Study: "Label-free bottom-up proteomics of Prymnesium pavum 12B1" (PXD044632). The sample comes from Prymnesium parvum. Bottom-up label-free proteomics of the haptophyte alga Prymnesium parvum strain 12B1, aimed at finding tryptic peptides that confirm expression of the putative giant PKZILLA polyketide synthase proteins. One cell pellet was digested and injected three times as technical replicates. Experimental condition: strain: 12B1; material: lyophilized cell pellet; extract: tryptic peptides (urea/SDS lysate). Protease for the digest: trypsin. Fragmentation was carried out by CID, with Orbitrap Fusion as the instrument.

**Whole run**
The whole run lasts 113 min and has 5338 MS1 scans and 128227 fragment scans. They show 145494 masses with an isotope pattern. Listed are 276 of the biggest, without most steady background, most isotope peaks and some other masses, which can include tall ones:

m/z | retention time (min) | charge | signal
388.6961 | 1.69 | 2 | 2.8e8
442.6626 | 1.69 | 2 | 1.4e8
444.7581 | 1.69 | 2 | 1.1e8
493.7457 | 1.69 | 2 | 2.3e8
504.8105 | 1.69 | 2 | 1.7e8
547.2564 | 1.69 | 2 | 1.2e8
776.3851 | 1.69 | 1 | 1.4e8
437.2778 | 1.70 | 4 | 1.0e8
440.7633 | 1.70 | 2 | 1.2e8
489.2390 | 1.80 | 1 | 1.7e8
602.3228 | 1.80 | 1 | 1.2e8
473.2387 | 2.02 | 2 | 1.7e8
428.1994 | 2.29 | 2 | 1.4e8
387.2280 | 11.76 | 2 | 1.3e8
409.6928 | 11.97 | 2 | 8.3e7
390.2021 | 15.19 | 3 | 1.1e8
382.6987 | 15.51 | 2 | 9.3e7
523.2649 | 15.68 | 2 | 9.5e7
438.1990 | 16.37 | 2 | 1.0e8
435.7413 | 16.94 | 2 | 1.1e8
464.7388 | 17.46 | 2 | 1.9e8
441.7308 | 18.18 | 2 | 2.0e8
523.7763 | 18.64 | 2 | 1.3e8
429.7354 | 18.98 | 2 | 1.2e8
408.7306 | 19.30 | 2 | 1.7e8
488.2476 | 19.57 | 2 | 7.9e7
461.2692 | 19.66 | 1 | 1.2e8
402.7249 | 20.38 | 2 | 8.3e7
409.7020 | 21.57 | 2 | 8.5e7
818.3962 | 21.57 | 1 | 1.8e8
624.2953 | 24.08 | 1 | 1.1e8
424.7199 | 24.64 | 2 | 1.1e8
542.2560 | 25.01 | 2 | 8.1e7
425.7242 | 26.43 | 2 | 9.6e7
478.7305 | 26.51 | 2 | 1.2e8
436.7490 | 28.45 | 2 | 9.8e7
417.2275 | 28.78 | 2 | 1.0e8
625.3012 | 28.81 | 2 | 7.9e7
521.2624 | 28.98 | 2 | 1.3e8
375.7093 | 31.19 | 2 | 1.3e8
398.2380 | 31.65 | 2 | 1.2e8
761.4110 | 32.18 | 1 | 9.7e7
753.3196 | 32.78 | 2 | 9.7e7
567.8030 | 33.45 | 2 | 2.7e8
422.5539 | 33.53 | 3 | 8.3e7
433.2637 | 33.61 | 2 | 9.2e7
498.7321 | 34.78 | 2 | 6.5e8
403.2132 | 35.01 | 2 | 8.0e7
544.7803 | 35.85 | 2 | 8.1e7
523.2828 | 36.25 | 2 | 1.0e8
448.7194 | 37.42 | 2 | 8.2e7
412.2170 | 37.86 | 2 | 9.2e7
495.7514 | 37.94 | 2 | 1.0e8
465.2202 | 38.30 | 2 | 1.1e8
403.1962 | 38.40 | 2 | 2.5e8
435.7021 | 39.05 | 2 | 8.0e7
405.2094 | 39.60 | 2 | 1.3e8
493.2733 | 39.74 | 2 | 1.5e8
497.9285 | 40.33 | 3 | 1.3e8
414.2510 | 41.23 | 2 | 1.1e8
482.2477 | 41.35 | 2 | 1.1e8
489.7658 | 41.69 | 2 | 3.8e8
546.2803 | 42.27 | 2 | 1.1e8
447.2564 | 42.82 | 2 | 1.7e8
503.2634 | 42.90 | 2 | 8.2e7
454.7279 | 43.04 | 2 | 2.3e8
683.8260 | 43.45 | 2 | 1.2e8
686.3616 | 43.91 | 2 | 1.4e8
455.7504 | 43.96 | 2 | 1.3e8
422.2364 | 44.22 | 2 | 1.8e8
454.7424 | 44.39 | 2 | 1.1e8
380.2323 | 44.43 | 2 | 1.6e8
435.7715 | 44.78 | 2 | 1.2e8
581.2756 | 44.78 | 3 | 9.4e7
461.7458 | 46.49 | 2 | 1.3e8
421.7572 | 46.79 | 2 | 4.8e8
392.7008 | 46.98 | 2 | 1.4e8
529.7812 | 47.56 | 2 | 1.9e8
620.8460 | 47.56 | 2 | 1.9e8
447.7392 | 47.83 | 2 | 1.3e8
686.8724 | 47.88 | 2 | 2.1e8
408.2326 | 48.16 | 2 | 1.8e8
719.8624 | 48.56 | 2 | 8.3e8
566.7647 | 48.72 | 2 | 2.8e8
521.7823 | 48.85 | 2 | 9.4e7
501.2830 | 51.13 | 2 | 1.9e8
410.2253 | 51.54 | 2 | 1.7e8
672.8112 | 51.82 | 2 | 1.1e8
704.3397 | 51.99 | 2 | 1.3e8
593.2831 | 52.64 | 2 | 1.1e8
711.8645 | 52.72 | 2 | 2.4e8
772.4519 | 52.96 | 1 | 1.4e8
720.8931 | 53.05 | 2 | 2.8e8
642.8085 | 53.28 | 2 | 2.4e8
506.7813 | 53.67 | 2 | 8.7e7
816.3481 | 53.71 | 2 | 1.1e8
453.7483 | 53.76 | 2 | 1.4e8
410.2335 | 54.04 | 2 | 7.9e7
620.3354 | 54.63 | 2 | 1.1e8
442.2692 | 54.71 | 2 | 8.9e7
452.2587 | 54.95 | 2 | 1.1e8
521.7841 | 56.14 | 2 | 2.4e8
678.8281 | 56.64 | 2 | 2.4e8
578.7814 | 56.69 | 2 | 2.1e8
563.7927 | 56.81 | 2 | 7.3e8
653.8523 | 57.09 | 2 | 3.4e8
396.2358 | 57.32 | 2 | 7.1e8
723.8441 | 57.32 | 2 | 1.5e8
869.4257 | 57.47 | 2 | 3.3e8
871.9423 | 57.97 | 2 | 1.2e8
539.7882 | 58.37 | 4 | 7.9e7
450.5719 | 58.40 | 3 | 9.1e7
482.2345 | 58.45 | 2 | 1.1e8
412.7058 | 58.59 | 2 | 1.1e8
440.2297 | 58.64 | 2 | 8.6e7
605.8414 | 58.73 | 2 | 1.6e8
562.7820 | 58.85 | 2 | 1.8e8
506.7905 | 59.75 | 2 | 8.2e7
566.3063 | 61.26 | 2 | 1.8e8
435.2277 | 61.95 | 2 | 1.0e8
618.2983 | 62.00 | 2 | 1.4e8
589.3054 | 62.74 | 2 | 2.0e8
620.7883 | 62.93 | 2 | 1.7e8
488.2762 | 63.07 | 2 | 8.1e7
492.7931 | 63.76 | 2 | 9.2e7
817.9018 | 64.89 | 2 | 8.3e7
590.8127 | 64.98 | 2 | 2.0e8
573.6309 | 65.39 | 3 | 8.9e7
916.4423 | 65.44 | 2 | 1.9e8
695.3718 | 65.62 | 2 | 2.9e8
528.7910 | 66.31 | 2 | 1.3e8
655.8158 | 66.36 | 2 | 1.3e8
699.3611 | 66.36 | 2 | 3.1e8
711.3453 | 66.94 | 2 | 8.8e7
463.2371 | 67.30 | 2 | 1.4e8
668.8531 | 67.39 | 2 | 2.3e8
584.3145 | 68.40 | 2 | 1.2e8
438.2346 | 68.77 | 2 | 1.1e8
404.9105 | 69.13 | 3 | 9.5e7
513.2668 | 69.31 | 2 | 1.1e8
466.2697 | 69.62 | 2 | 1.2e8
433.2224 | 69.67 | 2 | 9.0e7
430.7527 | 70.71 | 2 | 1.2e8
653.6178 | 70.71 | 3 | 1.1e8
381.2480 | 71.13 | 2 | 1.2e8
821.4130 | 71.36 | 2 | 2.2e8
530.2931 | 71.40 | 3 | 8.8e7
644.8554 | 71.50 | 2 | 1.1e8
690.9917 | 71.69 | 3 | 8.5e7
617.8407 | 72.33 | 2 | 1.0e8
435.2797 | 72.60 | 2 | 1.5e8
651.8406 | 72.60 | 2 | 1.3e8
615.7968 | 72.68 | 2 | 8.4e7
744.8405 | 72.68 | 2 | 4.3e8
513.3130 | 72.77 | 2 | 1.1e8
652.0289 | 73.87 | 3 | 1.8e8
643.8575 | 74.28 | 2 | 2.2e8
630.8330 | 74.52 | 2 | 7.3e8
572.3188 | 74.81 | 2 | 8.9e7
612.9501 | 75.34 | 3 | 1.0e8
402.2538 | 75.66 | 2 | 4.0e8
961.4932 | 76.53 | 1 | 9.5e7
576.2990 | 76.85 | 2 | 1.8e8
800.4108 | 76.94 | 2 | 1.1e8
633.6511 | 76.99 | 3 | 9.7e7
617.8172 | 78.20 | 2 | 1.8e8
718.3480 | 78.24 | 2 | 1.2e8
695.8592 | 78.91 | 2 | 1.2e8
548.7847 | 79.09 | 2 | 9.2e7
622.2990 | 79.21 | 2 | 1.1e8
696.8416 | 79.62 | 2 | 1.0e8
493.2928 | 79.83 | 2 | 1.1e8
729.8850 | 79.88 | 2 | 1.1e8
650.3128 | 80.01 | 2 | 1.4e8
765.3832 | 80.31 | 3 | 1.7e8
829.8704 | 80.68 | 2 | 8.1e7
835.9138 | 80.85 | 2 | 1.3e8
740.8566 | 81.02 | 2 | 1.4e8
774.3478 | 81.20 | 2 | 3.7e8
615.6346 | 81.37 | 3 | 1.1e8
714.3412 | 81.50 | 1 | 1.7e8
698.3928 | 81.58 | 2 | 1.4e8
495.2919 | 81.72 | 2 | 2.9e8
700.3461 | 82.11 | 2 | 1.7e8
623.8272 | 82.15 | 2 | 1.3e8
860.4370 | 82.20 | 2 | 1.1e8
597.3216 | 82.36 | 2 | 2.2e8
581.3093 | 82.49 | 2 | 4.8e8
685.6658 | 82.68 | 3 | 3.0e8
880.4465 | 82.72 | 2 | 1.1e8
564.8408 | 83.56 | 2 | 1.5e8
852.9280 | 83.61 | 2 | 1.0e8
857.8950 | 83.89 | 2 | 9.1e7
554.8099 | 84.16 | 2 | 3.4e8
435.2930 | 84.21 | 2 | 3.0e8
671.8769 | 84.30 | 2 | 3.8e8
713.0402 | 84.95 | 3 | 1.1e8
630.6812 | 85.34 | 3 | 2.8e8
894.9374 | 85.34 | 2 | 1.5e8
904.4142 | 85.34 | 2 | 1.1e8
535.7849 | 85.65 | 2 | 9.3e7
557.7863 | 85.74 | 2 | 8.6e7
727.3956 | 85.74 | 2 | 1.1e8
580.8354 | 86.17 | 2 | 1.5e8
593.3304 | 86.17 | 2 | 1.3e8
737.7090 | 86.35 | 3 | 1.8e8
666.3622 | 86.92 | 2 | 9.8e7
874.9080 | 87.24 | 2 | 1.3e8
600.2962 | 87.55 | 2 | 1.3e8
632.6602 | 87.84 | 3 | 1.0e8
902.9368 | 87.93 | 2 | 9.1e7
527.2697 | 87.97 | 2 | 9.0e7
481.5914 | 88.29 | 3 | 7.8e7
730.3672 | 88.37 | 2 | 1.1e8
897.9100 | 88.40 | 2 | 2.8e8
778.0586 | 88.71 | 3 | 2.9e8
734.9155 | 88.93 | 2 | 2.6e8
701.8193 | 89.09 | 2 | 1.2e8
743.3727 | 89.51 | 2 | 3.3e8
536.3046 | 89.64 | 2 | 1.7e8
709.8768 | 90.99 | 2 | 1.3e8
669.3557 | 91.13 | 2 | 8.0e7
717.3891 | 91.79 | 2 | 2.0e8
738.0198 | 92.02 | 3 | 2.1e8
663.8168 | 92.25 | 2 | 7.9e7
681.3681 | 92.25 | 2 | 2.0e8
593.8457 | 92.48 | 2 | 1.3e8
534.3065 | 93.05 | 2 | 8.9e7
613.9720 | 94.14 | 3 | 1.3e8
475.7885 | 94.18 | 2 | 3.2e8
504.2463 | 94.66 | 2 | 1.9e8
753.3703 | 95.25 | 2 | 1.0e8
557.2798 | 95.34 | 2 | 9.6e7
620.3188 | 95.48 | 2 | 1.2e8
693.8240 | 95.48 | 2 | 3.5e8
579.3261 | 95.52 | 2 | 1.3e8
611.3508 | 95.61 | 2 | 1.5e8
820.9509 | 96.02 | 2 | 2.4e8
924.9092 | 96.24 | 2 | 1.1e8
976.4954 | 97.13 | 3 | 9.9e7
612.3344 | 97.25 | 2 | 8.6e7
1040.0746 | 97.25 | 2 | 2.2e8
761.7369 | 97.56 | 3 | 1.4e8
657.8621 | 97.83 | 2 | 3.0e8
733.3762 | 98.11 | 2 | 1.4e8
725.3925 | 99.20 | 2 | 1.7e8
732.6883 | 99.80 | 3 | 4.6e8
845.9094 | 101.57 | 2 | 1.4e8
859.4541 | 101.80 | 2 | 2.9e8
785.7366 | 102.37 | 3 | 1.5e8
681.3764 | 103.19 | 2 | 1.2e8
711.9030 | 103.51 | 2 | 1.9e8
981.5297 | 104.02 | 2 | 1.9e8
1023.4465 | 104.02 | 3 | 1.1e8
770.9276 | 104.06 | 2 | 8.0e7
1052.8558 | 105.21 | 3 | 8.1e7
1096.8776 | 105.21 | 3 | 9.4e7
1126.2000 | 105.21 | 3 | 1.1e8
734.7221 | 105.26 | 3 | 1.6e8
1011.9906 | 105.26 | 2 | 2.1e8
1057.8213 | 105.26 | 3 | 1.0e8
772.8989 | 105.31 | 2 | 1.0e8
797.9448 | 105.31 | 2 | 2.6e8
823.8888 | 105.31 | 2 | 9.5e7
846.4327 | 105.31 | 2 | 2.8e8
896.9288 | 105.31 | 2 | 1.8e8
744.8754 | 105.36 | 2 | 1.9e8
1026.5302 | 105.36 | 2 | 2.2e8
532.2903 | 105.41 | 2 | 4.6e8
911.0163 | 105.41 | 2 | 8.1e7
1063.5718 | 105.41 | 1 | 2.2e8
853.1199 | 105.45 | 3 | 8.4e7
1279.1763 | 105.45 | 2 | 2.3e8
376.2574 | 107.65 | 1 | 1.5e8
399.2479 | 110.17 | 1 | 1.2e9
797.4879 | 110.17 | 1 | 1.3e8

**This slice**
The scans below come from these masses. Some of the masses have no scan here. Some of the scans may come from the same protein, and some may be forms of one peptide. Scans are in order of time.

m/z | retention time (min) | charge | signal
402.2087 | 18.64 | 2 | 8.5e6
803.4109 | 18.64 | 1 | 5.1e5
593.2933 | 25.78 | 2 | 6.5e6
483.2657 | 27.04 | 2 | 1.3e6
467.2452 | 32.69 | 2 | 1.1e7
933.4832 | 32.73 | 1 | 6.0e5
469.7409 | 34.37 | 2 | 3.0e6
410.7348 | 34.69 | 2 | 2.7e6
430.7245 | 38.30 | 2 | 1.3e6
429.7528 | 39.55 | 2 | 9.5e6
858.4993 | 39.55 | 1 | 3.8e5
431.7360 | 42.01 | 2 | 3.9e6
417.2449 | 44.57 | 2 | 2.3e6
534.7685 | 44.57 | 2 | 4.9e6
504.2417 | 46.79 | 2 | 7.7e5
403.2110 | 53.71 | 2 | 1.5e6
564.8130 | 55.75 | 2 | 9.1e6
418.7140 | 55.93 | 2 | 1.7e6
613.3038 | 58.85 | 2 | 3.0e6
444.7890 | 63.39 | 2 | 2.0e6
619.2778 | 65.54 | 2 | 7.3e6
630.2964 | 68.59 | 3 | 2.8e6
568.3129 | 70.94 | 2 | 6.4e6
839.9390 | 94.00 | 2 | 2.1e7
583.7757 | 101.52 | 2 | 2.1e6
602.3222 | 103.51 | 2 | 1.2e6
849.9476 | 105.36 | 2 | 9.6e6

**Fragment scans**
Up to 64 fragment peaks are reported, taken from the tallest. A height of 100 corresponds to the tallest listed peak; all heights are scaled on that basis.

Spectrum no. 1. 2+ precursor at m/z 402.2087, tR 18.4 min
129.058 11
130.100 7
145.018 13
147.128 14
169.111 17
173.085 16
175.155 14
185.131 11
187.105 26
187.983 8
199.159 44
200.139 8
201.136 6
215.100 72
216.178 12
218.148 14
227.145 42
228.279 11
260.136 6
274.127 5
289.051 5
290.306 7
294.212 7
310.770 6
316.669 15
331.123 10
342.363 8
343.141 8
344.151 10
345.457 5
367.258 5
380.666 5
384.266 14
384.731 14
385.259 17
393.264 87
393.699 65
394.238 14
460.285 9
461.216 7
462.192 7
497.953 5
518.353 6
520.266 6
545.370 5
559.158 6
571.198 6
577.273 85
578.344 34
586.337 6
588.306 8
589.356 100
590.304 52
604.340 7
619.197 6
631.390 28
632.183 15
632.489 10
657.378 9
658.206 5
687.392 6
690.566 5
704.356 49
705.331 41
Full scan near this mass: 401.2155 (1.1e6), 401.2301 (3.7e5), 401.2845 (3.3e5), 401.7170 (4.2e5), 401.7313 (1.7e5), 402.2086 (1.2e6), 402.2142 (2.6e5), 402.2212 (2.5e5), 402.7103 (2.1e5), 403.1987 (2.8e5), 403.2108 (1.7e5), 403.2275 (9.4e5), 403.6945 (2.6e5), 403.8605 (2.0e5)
Match: VDEEIAK
Confidence: 90%
Also possible: VEDELAK (10%)
The fragments do not clearly separate these candidates.
Interpreted peaks for the first candidate: {"187.105": "a2", "200.139": "y2-H2O", "215.100": "b2", "218.148": "y2", "344.151": "b3", "393.699": "precursor-NH3++", "460.285": "y4", "704.356": "y6"}

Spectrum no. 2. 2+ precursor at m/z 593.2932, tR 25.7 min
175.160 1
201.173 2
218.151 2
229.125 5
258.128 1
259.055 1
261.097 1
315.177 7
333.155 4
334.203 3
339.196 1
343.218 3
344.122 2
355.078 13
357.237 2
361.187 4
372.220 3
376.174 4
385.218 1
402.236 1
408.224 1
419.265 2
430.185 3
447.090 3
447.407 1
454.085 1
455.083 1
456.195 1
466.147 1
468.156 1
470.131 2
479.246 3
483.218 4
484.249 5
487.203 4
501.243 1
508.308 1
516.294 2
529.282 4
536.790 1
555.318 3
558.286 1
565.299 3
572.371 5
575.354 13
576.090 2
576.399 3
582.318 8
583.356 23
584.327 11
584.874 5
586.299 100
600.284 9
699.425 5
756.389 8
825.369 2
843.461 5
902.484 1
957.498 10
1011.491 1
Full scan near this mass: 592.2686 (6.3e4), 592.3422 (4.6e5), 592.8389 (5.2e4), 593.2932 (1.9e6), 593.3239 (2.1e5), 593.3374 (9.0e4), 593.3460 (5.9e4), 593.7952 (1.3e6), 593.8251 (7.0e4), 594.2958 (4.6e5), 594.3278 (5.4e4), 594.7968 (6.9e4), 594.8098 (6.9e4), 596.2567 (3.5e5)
Match: VENSGIPQGER
Confidence: 99%
Also possible: none
Interpreted peaks: {"229.125": "b2", "315.177": "a3", "361.187": "y3", "430.185": "b4", "479.246": "y9++", "487.203": "b5", "586.299": "y5", "600.284": "b6", "756.389": "y7", "843.461": "y8", "957.498": "y9", "1011.491": "b10"}

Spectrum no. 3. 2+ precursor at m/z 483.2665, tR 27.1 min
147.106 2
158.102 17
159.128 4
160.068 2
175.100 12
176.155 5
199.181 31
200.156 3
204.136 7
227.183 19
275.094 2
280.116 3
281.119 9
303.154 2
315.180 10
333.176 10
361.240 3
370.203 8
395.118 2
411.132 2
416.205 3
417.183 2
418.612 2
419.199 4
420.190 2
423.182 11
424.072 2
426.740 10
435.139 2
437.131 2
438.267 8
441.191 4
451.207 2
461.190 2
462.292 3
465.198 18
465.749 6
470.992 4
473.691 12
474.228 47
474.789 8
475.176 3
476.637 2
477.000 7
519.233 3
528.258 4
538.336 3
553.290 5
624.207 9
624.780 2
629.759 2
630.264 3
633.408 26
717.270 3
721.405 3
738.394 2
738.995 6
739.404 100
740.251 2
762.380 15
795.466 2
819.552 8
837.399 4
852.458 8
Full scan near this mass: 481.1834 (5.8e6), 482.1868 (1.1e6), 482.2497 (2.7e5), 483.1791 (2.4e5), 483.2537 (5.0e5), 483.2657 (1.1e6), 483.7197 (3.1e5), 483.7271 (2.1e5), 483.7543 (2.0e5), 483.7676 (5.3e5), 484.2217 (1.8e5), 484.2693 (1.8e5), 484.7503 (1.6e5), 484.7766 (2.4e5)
Match: LLGEDYKK
Confidence: 99%
Also possible: none
Interpreted peaks: {"199.181": "a2", "227.183": "b2", "426.740": "y7++", "438.267": "y3", "528.258": "b5", "553.290": "y4", "852.458": "y7"}

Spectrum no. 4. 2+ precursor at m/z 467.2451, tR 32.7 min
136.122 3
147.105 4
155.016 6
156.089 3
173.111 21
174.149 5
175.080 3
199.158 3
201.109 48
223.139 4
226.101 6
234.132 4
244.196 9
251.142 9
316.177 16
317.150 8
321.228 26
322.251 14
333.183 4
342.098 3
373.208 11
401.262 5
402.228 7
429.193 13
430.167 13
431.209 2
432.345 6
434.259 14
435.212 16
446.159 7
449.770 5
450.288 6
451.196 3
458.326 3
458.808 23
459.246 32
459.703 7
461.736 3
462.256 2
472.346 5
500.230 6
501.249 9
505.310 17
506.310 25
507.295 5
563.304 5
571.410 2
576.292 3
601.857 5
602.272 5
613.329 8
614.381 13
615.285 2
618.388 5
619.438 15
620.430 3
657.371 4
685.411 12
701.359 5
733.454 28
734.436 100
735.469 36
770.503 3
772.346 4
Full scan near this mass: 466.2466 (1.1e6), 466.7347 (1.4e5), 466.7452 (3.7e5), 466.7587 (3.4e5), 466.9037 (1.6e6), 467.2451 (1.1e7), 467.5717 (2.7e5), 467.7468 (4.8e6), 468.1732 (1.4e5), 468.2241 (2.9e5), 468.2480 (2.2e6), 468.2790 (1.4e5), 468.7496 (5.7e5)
Match: AEDLALSSK
Confidence: 90%
Also possible: none
Interpreted peaks: {"429.193": "b4", "434.259": "y4", "500.230": "b5", "505.310": "y5", "613.329": "b6", "618.388": "y6"}

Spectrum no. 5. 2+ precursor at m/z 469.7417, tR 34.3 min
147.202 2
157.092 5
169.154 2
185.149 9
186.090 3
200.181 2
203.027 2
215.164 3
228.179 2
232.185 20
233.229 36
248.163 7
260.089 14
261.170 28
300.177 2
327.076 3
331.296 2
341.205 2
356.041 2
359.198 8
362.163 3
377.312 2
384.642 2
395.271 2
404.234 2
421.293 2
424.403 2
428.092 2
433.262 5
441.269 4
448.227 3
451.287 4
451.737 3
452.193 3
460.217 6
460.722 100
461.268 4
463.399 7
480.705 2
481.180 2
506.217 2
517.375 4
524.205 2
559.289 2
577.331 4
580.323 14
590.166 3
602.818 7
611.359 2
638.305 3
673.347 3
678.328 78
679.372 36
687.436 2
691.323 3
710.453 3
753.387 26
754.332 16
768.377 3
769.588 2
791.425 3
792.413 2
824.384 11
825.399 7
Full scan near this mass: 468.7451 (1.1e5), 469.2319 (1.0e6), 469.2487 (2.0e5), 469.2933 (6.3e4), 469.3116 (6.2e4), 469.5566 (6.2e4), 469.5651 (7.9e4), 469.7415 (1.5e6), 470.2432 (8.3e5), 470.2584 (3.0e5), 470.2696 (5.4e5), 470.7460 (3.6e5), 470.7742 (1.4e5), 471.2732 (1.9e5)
Match: FLTEAETK
Confidence: 98%
Also possible: none
Interpreted peaks: {"248.163": "y2", "261.170": "b2", "359.198": "y3-H2O", "448.227": "y4", "460.722": "precursor-H2O++", "559.289": "y5-H2O", "678.328": "y6", "691.323": "b6", "791.425": "y7"}

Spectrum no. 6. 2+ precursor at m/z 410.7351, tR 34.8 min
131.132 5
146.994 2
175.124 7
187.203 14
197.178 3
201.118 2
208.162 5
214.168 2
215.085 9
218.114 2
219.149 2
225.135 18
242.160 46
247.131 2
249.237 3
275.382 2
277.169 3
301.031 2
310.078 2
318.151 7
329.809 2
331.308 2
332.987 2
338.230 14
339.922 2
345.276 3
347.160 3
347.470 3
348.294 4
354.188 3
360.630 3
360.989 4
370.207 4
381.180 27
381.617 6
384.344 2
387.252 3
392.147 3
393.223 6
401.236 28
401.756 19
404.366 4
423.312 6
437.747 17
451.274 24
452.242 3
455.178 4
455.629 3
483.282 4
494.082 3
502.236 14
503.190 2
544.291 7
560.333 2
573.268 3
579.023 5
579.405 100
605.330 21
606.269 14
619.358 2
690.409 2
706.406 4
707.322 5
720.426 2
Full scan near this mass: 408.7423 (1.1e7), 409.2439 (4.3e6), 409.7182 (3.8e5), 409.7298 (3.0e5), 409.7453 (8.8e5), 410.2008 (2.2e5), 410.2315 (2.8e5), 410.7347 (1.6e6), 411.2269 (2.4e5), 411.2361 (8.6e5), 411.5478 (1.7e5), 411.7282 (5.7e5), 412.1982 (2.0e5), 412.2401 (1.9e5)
Match: LGAQLYR
Confidence: 80%
Also possible: GGVGVLYR (5%)
The fragments do not clearly separate these candidates.
Interpreted peaks for the first candidate: {"175.124": "y1", "354.188": "y6++", "370.207": "b4", "451.274": "y3", "483.282": "b5"}

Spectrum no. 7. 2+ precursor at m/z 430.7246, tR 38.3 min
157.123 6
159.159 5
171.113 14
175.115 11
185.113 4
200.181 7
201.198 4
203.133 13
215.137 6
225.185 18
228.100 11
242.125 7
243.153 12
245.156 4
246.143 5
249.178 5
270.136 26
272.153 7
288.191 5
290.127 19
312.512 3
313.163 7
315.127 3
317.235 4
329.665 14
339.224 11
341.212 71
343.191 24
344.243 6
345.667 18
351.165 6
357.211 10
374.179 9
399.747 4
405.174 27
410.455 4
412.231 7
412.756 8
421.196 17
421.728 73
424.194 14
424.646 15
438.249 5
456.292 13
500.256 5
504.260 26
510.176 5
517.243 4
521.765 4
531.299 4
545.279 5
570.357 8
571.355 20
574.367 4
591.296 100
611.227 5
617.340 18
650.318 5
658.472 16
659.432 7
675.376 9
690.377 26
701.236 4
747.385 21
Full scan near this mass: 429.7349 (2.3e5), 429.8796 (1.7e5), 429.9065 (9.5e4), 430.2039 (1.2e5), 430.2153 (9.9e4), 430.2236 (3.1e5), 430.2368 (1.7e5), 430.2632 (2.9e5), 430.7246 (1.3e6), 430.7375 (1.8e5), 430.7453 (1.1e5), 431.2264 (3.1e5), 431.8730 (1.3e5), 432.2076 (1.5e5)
Match: LGVSVDDR
Confidence: 99%
Also possible: none
Interpreted peaks: {"171.113": "b2", "175.115": "y1", "345.667": "y6++", "357.211": "b4", "374.179": "y7++", "405.174": "y3", "421.728": "precursor-H2O++", "456.292": "b5", "504.260": "y4", "591.296": "y5", "747.385": "y7"}

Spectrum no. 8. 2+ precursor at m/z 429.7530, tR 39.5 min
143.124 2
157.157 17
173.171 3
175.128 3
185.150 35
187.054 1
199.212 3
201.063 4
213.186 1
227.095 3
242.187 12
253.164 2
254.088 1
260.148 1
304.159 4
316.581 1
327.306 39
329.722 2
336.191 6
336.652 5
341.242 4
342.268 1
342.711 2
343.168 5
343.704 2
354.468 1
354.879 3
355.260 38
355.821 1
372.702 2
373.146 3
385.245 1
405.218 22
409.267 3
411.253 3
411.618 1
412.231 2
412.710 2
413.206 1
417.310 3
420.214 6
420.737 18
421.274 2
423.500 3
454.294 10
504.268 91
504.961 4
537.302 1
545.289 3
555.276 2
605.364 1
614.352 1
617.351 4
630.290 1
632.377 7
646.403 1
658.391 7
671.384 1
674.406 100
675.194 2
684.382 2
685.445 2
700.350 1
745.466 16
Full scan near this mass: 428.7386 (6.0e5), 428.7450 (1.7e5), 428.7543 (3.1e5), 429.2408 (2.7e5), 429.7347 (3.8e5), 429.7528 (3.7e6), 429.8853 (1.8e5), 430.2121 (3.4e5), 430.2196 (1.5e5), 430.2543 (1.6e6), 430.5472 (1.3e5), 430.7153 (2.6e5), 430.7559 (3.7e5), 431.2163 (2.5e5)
Match: IAGIVTER
Confidence: 99%
Also possible: none
Interpreted peaks: {"304.159": "y2", "420.737": "precursor-H2O++", "454.294": "b5", "504.268": "y4", "617.351": "y5", "684.382": "b7"}

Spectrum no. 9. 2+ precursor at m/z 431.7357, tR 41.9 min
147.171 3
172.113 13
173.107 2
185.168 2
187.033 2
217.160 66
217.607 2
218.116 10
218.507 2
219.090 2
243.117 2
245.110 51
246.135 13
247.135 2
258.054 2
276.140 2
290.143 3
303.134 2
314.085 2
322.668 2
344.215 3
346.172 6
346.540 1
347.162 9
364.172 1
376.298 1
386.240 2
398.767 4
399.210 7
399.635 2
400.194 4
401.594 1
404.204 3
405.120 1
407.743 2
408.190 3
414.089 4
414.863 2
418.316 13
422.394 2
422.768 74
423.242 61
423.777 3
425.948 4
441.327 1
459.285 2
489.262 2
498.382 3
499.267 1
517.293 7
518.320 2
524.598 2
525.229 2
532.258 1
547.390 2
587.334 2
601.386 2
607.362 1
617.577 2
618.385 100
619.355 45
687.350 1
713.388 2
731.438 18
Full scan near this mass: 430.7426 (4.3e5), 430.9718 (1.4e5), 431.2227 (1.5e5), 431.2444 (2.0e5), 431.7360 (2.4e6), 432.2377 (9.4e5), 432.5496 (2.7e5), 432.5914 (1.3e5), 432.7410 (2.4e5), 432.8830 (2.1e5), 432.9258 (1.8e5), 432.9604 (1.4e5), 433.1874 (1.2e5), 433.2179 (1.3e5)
Match: MLTLQEK
Confidence: 98%
Also possible: none
Interpreted peaks: {"346.172": "b3", "404.204": "y3", "423.242": "precursor-NH3++", "499.267": "y4-H2O", "517.293": "y4", "587.334": "b5", "713.388": "y6-H2O", "731.438": "y6"}

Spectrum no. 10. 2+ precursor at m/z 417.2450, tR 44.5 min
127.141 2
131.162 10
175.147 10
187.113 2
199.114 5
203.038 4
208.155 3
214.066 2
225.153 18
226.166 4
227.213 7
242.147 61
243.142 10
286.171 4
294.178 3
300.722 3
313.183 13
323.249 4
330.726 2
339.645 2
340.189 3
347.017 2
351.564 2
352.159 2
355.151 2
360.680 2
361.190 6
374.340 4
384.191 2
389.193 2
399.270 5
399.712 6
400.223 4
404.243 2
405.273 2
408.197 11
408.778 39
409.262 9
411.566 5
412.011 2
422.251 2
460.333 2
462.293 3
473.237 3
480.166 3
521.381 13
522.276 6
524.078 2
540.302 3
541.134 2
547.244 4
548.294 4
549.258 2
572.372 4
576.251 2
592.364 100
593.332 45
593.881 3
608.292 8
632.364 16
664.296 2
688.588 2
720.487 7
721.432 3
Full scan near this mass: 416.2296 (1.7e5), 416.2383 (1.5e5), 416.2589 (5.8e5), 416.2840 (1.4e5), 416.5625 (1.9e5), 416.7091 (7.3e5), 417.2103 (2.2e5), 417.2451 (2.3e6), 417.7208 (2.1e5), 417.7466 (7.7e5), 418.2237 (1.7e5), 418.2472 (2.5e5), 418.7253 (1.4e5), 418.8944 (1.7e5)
Match: LQAVQFK
Confidence: 98%
Also possible: none
Interpreted peaks: {"242.147": "b2", "294.178": "y2", "313.183": "b3", "422.251": "y3", "540.302": "b5"}

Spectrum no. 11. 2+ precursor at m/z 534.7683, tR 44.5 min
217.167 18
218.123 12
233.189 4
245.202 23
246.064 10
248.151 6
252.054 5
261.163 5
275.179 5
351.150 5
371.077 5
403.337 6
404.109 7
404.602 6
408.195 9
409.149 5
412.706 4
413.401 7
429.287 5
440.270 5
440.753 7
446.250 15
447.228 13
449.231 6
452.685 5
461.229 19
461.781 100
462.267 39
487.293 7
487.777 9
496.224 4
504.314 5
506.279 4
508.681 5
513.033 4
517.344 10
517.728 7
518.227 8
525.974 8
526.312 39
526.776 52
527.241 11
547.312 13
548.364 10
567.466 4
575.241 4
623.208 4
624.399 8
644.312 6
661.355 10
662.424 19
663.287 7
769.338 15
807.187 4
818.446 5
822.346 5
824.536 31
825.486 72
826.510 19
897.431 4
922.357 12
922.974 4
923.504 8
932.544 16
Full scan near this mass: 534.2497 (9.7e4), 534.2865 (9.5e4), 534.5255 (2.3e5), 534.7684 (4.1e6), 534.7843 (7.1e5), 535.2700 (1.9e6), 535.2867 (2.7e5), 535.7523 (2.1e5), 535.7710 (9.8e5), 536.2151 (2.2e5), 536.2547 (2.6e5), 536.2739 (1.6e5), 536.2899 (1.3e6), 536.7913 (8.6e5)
Match: FPYNTPTTK
Confidence: 90%
Also possible: none
Interpreted peaks: {"248.151": "y2", "408.195": "b3", "412.706": "y7++", "446.250": "y4", "461.229": "y8++", "547.312": "y5", "644.312": "y6-NH3", "661.355": "y6"}

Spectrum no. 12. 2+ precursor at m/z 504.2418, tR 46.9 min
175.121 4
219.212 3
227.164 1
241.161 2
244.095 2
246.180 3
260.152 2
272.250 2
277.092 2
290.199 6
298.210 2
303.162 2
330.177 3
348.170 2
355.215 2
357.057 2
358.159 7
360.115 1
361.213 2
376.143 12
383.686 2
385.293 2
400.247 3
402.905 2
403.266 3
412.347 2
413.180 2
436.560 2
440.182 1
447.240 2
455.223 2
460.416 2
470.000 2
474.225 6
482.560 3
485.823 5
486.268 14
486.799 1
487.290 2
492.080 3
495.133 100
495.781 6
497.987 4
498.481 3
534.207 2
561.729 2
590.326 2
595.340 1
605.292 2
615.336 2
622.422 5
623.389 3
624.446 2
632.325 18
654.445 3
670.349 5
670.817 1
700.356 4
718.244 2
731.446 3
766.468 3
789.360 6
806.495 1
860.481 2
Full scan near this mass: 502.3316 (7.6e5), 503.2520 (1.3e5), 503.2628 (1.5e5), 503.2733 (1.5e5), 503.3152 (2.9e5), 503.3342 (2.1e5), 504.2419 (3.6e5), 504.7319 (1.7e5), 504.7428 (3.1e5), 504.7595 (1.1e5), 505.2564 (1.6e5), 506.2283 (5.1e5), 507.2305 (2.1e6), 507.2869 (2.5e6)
Match: unknown

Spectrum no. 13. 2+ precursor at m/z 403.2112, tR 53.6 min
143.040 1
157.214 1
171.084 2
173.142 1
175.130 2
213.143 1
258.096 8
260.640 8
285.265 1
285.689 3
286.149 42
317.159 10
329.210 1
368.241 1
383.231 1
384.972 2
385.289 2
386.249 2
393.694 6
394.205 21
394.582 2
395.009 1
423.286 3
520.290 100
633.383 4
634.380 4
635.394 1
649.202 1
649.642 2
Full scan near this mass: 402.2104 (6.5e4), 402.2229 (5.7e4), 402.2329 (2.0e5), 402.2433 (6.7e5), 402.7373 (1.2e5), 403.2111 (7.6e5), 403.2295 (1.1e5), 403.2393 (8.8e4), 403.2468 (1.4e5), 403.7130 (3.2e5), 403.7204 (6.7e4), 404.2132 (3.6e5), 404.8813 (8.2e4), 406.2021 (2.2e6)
Match: GDIPFTR
Confidence: 55%
Also possible: none
Interpreted peaks: {"260.640": "y4++", "286.149": "b3", "394.205": "precursor-H2O++", "520.290": "y4", "633.383": "y5"}

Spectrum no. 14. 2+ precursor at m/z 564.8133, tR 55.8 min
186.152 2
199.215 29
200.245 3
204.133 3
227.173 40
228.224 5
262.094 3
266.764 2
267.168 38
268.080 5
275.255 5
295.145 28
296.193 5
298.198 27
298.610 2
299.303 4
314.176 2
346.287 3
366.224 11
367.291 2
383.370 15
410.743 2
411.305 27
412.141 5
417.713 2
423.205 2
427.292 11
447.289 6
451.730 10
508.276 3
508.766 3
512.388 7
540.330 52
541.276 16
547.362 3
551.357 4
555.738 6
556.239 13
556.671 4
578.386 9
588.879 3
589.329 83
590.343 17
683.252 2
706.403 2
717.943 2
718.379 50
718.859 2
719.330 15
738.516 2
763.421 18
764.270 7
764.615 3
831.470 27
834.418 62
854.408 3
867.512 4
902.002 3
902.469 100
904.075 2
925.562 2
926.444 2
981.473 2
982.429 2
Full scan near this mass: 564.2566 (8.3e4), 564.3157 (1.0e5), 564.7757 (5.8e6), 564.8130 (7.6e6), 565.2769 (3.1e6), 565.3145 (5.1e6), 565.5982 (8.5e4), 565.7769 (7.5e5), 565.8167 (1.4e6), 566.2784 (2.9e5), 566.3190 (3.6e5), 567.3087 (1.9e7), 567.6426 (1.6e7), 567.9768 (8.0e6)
Match: IIALEPTESR
Confidence: 99%
Also possible: none
Interpreted peaks: {"227.173": "b2", "295.145": "y5++", "314.176": "internal ALE", "411.305": "b4", "451.730": "y8++", "508.276": "y9++", "540.330": "b5", "867.512": "b8", "902.469": "y8"}

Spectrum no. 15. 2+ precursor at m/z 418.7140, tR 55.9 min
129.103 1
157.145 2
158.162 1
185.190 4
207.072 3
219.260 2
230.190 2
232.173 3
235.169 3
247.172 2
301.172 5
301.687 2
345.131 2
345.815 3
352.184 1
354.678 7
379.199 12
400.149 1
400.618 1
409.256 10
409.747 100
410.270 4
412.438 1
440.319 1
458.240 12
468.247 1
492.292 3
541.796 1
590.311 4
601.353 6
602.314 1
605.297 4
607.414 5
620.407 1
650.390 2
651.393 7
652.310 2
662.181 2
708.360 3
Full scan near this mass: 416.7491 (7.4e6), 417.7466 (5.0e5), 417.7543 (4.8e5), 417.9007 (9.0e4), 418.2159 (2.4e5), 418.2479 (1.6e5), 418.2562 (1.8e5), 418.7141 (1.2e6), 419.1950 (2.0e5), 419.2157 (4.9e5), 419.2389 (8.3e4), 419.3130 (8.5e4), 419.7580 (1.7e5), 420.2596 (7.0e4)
Match: GATDIFGR
Confidence: 98%
Also possible: none
Interpreted peaks: {"345.131": "b4", "354.678": "y6++", "379.199": "y3", "458.240": "b5", "492.292": "y4", "590.311": "y5-NH3", "605.297": "b6", "708.360": "y6"}

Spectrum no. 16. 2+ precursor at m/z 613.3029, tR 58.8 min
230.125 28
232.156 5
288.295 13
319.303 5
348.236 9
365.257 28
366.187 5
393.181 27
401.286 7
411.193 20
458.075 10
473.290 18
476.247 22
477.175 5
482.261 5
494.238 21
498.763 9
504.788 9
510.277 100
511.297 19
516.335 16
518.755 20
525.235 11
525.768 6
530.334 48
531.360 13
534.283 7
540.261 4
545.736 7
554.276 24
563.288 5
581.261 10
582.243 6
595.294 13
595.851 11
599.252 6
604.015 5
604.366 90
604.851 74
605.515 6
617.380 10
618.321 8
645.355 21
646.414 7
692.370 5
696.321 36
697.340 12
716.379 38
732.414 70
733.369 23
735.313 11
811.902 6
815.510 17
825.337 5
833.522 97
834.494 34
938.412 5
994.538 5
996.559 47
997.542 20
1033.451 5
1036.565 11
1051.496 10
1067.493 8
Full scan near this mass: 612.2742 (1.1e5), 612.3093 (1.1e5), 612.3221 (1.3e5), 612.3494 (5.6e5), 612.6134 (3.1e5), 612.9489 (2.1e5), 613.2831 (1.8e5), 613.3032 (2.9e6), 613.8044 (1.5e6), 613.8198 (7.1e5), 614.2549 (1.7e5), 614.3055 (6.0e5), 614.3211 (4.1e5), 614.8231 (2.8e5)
Match: TGAYTSEDLIR
Confidence: 99%
Also possible: none
Interpreted peaks: {"230.125": "b3", "393.181": "b4", "401.286": "y3", "494.238": "b5", "498.763": "y8++", "516.335": "y4", "525.768": "y9-NH3++", "534.283": "y9++", "554.276": "y10-NH3++", "581.261": "b6", "645.355": "y5", "732.414": "y6", "825.337": "b8", "938.412": "b9", "1033.451": "b10-H2O", "1051.496": "b10"}

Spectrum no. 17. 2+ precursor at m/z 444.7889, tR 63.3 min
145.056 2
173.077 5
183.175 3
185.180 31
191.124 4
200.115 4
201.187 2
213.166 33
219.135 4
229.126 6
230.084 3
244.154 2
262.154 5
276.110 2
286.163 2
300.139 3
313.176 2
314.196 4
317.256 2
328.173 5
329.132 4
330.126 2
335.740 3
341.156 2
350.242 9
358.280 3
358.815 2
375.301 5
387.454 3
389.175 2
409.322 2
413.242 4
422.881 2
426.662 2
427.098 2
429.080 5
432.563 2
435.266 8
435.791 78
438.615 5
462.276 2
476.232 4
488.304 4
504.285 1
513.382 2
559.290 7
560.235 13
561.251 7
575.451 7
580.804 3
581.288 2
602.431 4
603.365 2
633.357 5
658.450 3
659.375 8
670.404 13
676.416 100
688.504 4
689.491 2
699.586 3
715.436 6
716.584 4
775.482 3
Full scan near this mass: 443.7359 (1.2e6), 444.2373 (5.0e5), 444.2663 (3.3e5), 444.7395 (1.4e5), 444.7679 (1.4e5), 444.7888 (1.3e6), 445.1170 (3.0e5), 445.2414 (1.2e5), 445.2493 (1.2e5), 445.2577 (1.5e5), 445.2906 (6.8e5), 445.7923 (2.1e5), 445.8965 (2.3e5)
Match: LVTITLTK
Confidence: 95%
Also possible: none
Interpreted peaks: {"213.166": "b2", "314.196": "b3", "435.791": "precursor-H2O++", "462.276": "y4", "659.375": "y6-NH3", "676.416": "y6", "775.482": "y7"}

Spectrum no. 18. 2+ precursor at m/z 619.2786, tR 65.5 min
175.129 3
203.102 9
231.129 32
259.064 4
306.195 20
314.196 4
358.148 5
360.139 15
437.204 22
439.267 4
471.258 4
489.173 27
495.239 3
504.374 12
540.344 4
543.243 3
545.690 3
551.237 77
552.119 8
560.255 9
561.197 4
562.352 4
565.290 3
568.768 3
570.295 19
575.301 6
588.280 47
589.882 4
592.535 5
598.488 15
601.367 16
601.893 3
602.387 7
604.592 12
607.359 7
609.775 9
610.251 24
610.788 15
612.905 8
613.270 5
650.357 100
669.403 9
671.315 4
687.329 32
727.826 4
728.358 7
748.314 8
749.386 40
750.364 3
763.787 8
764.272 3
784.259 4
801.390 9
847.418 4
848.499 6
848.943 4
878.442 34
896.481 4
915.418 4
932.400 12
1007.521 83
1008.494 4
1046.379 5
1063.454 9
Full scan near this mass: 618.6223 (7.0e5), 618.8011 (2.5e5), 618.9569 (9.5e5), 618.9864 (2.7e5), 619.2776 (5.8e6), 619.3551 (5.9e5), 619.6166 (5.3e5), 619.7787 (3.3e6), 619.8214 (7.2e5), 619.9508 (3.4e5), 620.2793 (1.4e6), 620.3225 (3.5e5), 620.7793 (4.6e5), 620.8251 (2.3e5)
Match: TEEEVVNMMR
Confidence: 99%
Also possible: none
Interpreted peaks: {"203.102": "a2", "360.139": "b3", "437.204": "y3", "489.173": "b4", "495.239": "y8-H2O++", "551.237": "y4", "560.255": "y9-NH3++", "568.768": "y9++", "588.280": "b5", "610.788": "precursor-NH3++", "687.329": "b6", "749.386": "y6", "801.390": "b7", "878.442": "y7", "915.418": "b8-NH3", "932.400": "b8", "1046.379": "b9-NH3", "1063.454": "b9"}

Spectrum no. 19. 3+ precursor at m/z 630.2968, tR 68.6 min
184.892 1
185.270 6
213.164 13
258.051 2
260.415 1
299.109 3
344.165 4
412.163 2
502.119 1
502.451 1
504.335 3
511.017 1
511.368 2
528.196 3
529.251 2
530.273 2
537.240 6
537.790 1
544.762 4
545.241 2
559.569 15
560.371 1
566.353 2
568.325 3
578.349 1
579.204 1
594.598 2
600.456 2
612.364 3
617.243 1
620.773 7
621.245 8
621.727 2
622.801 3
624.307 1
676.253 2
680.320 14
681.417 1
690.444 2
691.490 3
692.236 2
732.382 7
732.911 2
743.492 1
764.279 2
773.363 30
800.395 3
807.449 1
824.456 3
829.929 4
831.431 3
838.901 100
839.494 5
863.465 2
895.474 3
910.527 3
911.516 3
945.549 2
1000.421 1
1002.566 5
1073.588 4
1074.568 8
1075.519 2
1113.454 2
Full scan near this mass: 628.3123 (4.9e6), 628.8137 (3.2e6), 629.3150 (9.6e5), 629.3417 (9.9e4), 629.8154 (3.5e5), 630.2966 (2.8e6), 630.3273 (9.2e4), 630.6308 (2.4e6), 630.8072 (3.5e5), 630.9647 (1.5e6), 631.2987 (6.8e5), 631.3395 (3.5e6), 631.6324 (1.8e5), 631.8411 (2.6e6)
Match: VIMWDSGNSVGDVSGHTK
Confidence: 90%
Also possible: none
Interpreted peaks: {"213.164": "b2", "530.273": "b4", "622.801": "y13++", "624.307": "precursor-H2O+++", "680.320": "y14++", "773.363": "y15++", "800.395": "y8", "838.901": "y16++"}

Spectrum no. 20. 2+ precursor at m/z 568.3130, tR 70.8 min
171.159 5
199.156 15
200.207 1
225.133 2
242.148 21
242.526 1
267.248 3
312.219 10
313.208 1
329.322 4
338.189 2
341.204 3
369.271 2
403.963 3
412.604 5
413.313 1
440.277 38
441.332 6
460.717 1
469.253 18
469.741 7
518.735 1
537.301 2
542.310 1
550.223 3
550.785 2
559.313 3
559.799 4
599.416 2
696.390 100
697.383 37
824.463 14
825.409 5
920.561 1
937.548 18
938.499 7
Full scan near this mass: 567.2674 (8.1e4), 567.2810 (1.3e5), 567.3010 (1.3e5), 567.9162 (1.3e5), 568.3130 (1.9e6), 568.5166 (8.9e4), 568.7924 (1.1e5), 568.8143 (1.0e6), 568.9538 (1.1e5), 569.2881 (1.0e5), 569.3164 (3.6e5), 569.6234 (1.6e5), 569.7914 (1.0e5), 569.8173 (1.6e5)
Match: VVLQPGGFYR
Confidence: 90%
Also possible: none
Interpreted peaks: {"312.219": "b3", "338.189": "y2", "440.277": "b4", "460.717": "y8-NH3++", "469.253": "y8++", "559.313": "precursor-H2O++", "559.799": "precursor-NH3++"}

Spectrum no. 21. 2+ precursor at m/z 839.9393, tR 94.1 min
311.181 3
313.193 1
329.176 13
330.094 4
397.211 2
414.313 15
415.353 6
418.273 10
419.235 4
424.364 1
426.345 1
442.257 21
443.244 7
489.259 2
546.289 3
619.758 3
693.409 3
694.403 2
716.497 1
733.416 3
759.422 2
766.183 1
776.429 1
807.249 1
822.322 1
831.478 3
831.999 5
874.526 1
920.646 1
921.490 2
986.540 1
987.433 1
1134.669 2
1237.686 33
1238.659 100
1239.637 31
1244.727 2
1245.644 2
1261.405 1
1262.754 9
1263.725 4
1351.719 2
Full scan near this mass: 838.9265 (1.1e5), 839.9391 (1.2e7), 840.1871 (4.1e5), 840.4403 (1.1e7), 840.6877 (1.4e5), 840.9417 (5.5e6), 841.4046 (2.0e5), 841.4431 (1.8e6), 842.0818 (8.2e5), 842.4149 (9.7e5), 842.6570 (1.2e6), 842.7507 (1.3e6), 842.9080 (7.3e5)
Match: ITNIPGYNLFGAPSSK
Confidence: 90%
Also possible: none
Interpreted peaks: {"311.181": "b3-H2O", "329.176": "b3", "442.257": "b4", "489.259": "y5", "546.289": "y6", "759.422": "b7", "986.540": "b9"}

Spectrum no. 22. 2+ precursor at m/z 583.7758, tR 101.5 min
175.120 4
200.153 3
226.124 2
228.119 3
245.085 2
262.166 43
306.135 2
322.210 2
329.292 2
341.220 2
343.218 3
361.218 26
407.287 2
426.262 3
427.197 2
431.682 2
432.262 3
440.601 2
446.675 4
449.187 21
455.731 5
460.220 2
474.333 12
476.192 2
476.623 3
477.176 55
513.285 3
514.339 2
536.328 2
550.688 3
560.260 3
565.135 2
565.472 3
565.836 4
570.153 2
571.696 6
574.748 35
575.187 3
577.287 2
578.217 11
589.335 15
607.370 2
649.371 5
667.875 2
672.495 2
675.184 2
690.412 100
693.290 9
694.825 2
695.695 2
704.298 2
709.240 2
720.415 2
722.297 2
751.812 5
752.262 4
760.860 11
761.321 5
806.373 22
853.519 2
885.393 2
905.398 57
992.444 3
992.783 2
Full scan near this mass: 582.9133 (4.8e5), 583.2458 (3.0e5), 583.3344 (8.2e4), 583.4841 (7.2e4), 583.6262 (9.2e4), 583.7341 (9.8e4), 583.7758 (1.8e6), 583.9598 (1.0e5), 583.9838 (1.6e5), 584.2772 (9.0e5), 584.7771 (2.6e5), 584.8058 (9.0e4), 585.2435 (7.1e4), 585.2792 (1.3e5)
Match: C(pyrocam)IGYTDLVSR
Confidence: 35%
Also possible: none
Interpreted peaks: {"175.120": "y1", "343.218": "y3-H2O", "361.218": "y3", "449.187": "a4", "455.731": "y8++", "477.176": "b4", "574.748": "precursor-H2O++", "578.217": "b5", "589.335": "y5", "905.398": "b8", "992.444": "b9"}

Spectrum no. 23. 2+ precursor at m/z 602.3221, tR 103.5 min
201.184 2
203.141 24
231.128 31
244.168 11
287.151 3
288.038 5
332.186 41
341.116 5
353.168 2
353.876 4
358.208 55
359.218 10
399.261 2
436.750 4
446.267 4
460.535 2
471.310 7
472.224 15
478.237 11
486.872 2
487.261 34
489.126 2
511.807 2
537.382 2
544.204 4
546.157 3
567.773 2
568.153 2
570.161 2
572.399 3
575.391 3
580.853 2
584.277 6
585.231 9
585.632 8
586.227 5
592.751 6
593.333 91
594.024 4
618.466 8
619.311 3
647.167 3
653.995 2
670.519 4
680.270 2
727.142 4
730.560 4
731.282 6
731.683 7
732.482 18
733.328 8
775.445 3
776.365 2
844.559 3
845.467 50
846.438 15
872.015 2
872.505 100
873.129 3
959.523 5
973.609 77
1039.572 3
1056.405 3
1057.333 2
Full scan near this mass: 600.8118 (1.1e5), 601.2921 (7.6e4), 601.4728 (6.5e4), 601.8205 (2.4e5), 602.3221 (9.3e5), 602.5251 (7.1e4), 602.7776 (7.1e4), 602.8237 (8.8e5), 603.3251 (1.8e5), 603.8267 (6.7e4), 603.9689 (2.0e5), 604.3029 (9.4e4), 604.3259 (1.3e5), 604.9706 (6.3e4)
Match: MVTPLSEWIK
Confidence: 60%
Also possible: none
Interpreted peaks: {"436.750": "y7++", "446.267": "y3", "487.261": "y8++", "593.333": "precursor-H2O++", "775.445": "y6", "872.505": "y7", "1039.572": "b9-H2O"}

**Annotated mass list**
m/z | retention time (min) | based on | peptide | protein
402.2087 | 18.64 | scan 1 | VDEEIAK | Kinesin motor domain-containing protein (A0AB34K2N5)
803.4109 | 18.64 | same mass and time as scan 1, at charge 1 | VDEEIAK | Kinesin motor domain-containing protein (A0AB34K2N5)
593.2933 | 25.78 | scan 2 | VENSGIPQGER | EF-hand domain-containing protein 1 (A0AB34IVV9)
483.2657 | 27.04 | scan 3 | LLGEDYKK | Uncharacterized protein (A0AB34JSF3)
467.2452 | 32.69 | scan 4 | AEDLALSSK | Uncharacterized protein (A0AB34JJA2)
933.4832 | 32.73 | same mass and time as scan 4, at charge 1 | AEDLALSSK | Uncharacterized protein (A0AB34JJA2)
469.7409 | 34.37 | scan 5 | FLTEAETK | G domain-containing protein (A0AB34IX16)
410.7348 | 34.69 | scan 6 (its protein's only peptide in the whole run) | LGAQLYR (uncertain) | Uncharacterized protein (A0AB34JQP3), if the peptide is right (rests on one peptide)
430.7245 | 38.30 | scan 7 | LGVSVDDR | Cysteinyl-tRNA ligase anticodon binding domain-containing protein (A0AB34J786)
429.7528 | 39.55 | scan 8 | IAGIVTER | CBS domain-containing protein (A0AB34J731)
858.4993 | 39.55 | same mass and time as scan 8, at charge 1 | IAGIVTER | CBS domain-containing protein (A0AB34J731)
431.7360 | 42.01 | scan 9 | MLTLQEK | Amine oxidase (A0AB34KAK0)
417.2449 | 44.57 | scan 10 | LQAVQFK | Short-chain specific acyl-CoA dehydrogenase, mitochondrial (A0AB34IKB8)
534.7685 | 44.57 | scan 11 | FPYNTPTTK | asparagine synthase (glutamine-hydrolyzing) (A0AB34JMG7)
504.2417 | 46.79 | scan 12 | not assigned | -
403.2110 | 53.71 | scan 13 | GDIPFTR (uncertain) | Peptidyl-prolyl cis-trans isomerase (A0AB34K772), if the peptide is right
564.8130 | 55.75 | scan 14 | IIALEPTESR | Tryptophan synthase beta chain-like PALP domain-containing protein (A0AB34KC13)
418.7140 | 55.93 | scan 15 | GATDIFGR | Nitrate/nitrite transporter (A0AB34JQH5)
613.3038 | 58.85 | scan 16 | TGAYTSEDLIR | enoyl-[acyl-carrier-protein] reductase (A0AB34JLX0)
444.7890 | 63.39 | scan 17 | LVTITLTK | Nuclear migration protein nudC (A0AB34J353)
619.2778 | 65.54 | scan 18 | TEEEVVNMMR | ABC transporter domain-containing protein (A0AB34J6F6)
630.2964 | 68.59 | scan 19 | VIMWDSGNSVGDVSGHTK | Intraflagellar transport protein 122 homolog (A0AB34K4D8)
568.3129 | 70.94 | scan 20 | VVLQPGGFYR | Cysteinyl-tRNA ligase anticodon binding domain-containing protein (A0AB34J786)
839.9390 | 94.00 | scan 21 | ITNIPGYNLFGAPSSK | Uncharacterized protein (A0AB34K9F6)
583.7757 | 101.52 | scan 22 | C(pyrocam)IGYTDLVSR (only a guess) | NAD(P) transhydrogenase, mitochondrial (A0AB34K939), if the peptide is right
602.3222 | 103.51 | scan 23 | MVTPLSEWIK (uncertain) | mannose-6-phosphate isomerase (A0AB34JWY4), if the peptide is right
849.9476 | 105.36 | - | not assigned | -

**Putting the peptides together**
- Scans 7 and 20: 2 peptides of Cysteinyl-tRNA ligase anticodon binding domain-containing protein (AB1Y20_005677, A0AB34J786). These scans cover residues 91-98 and 479-488 of its 547 residues.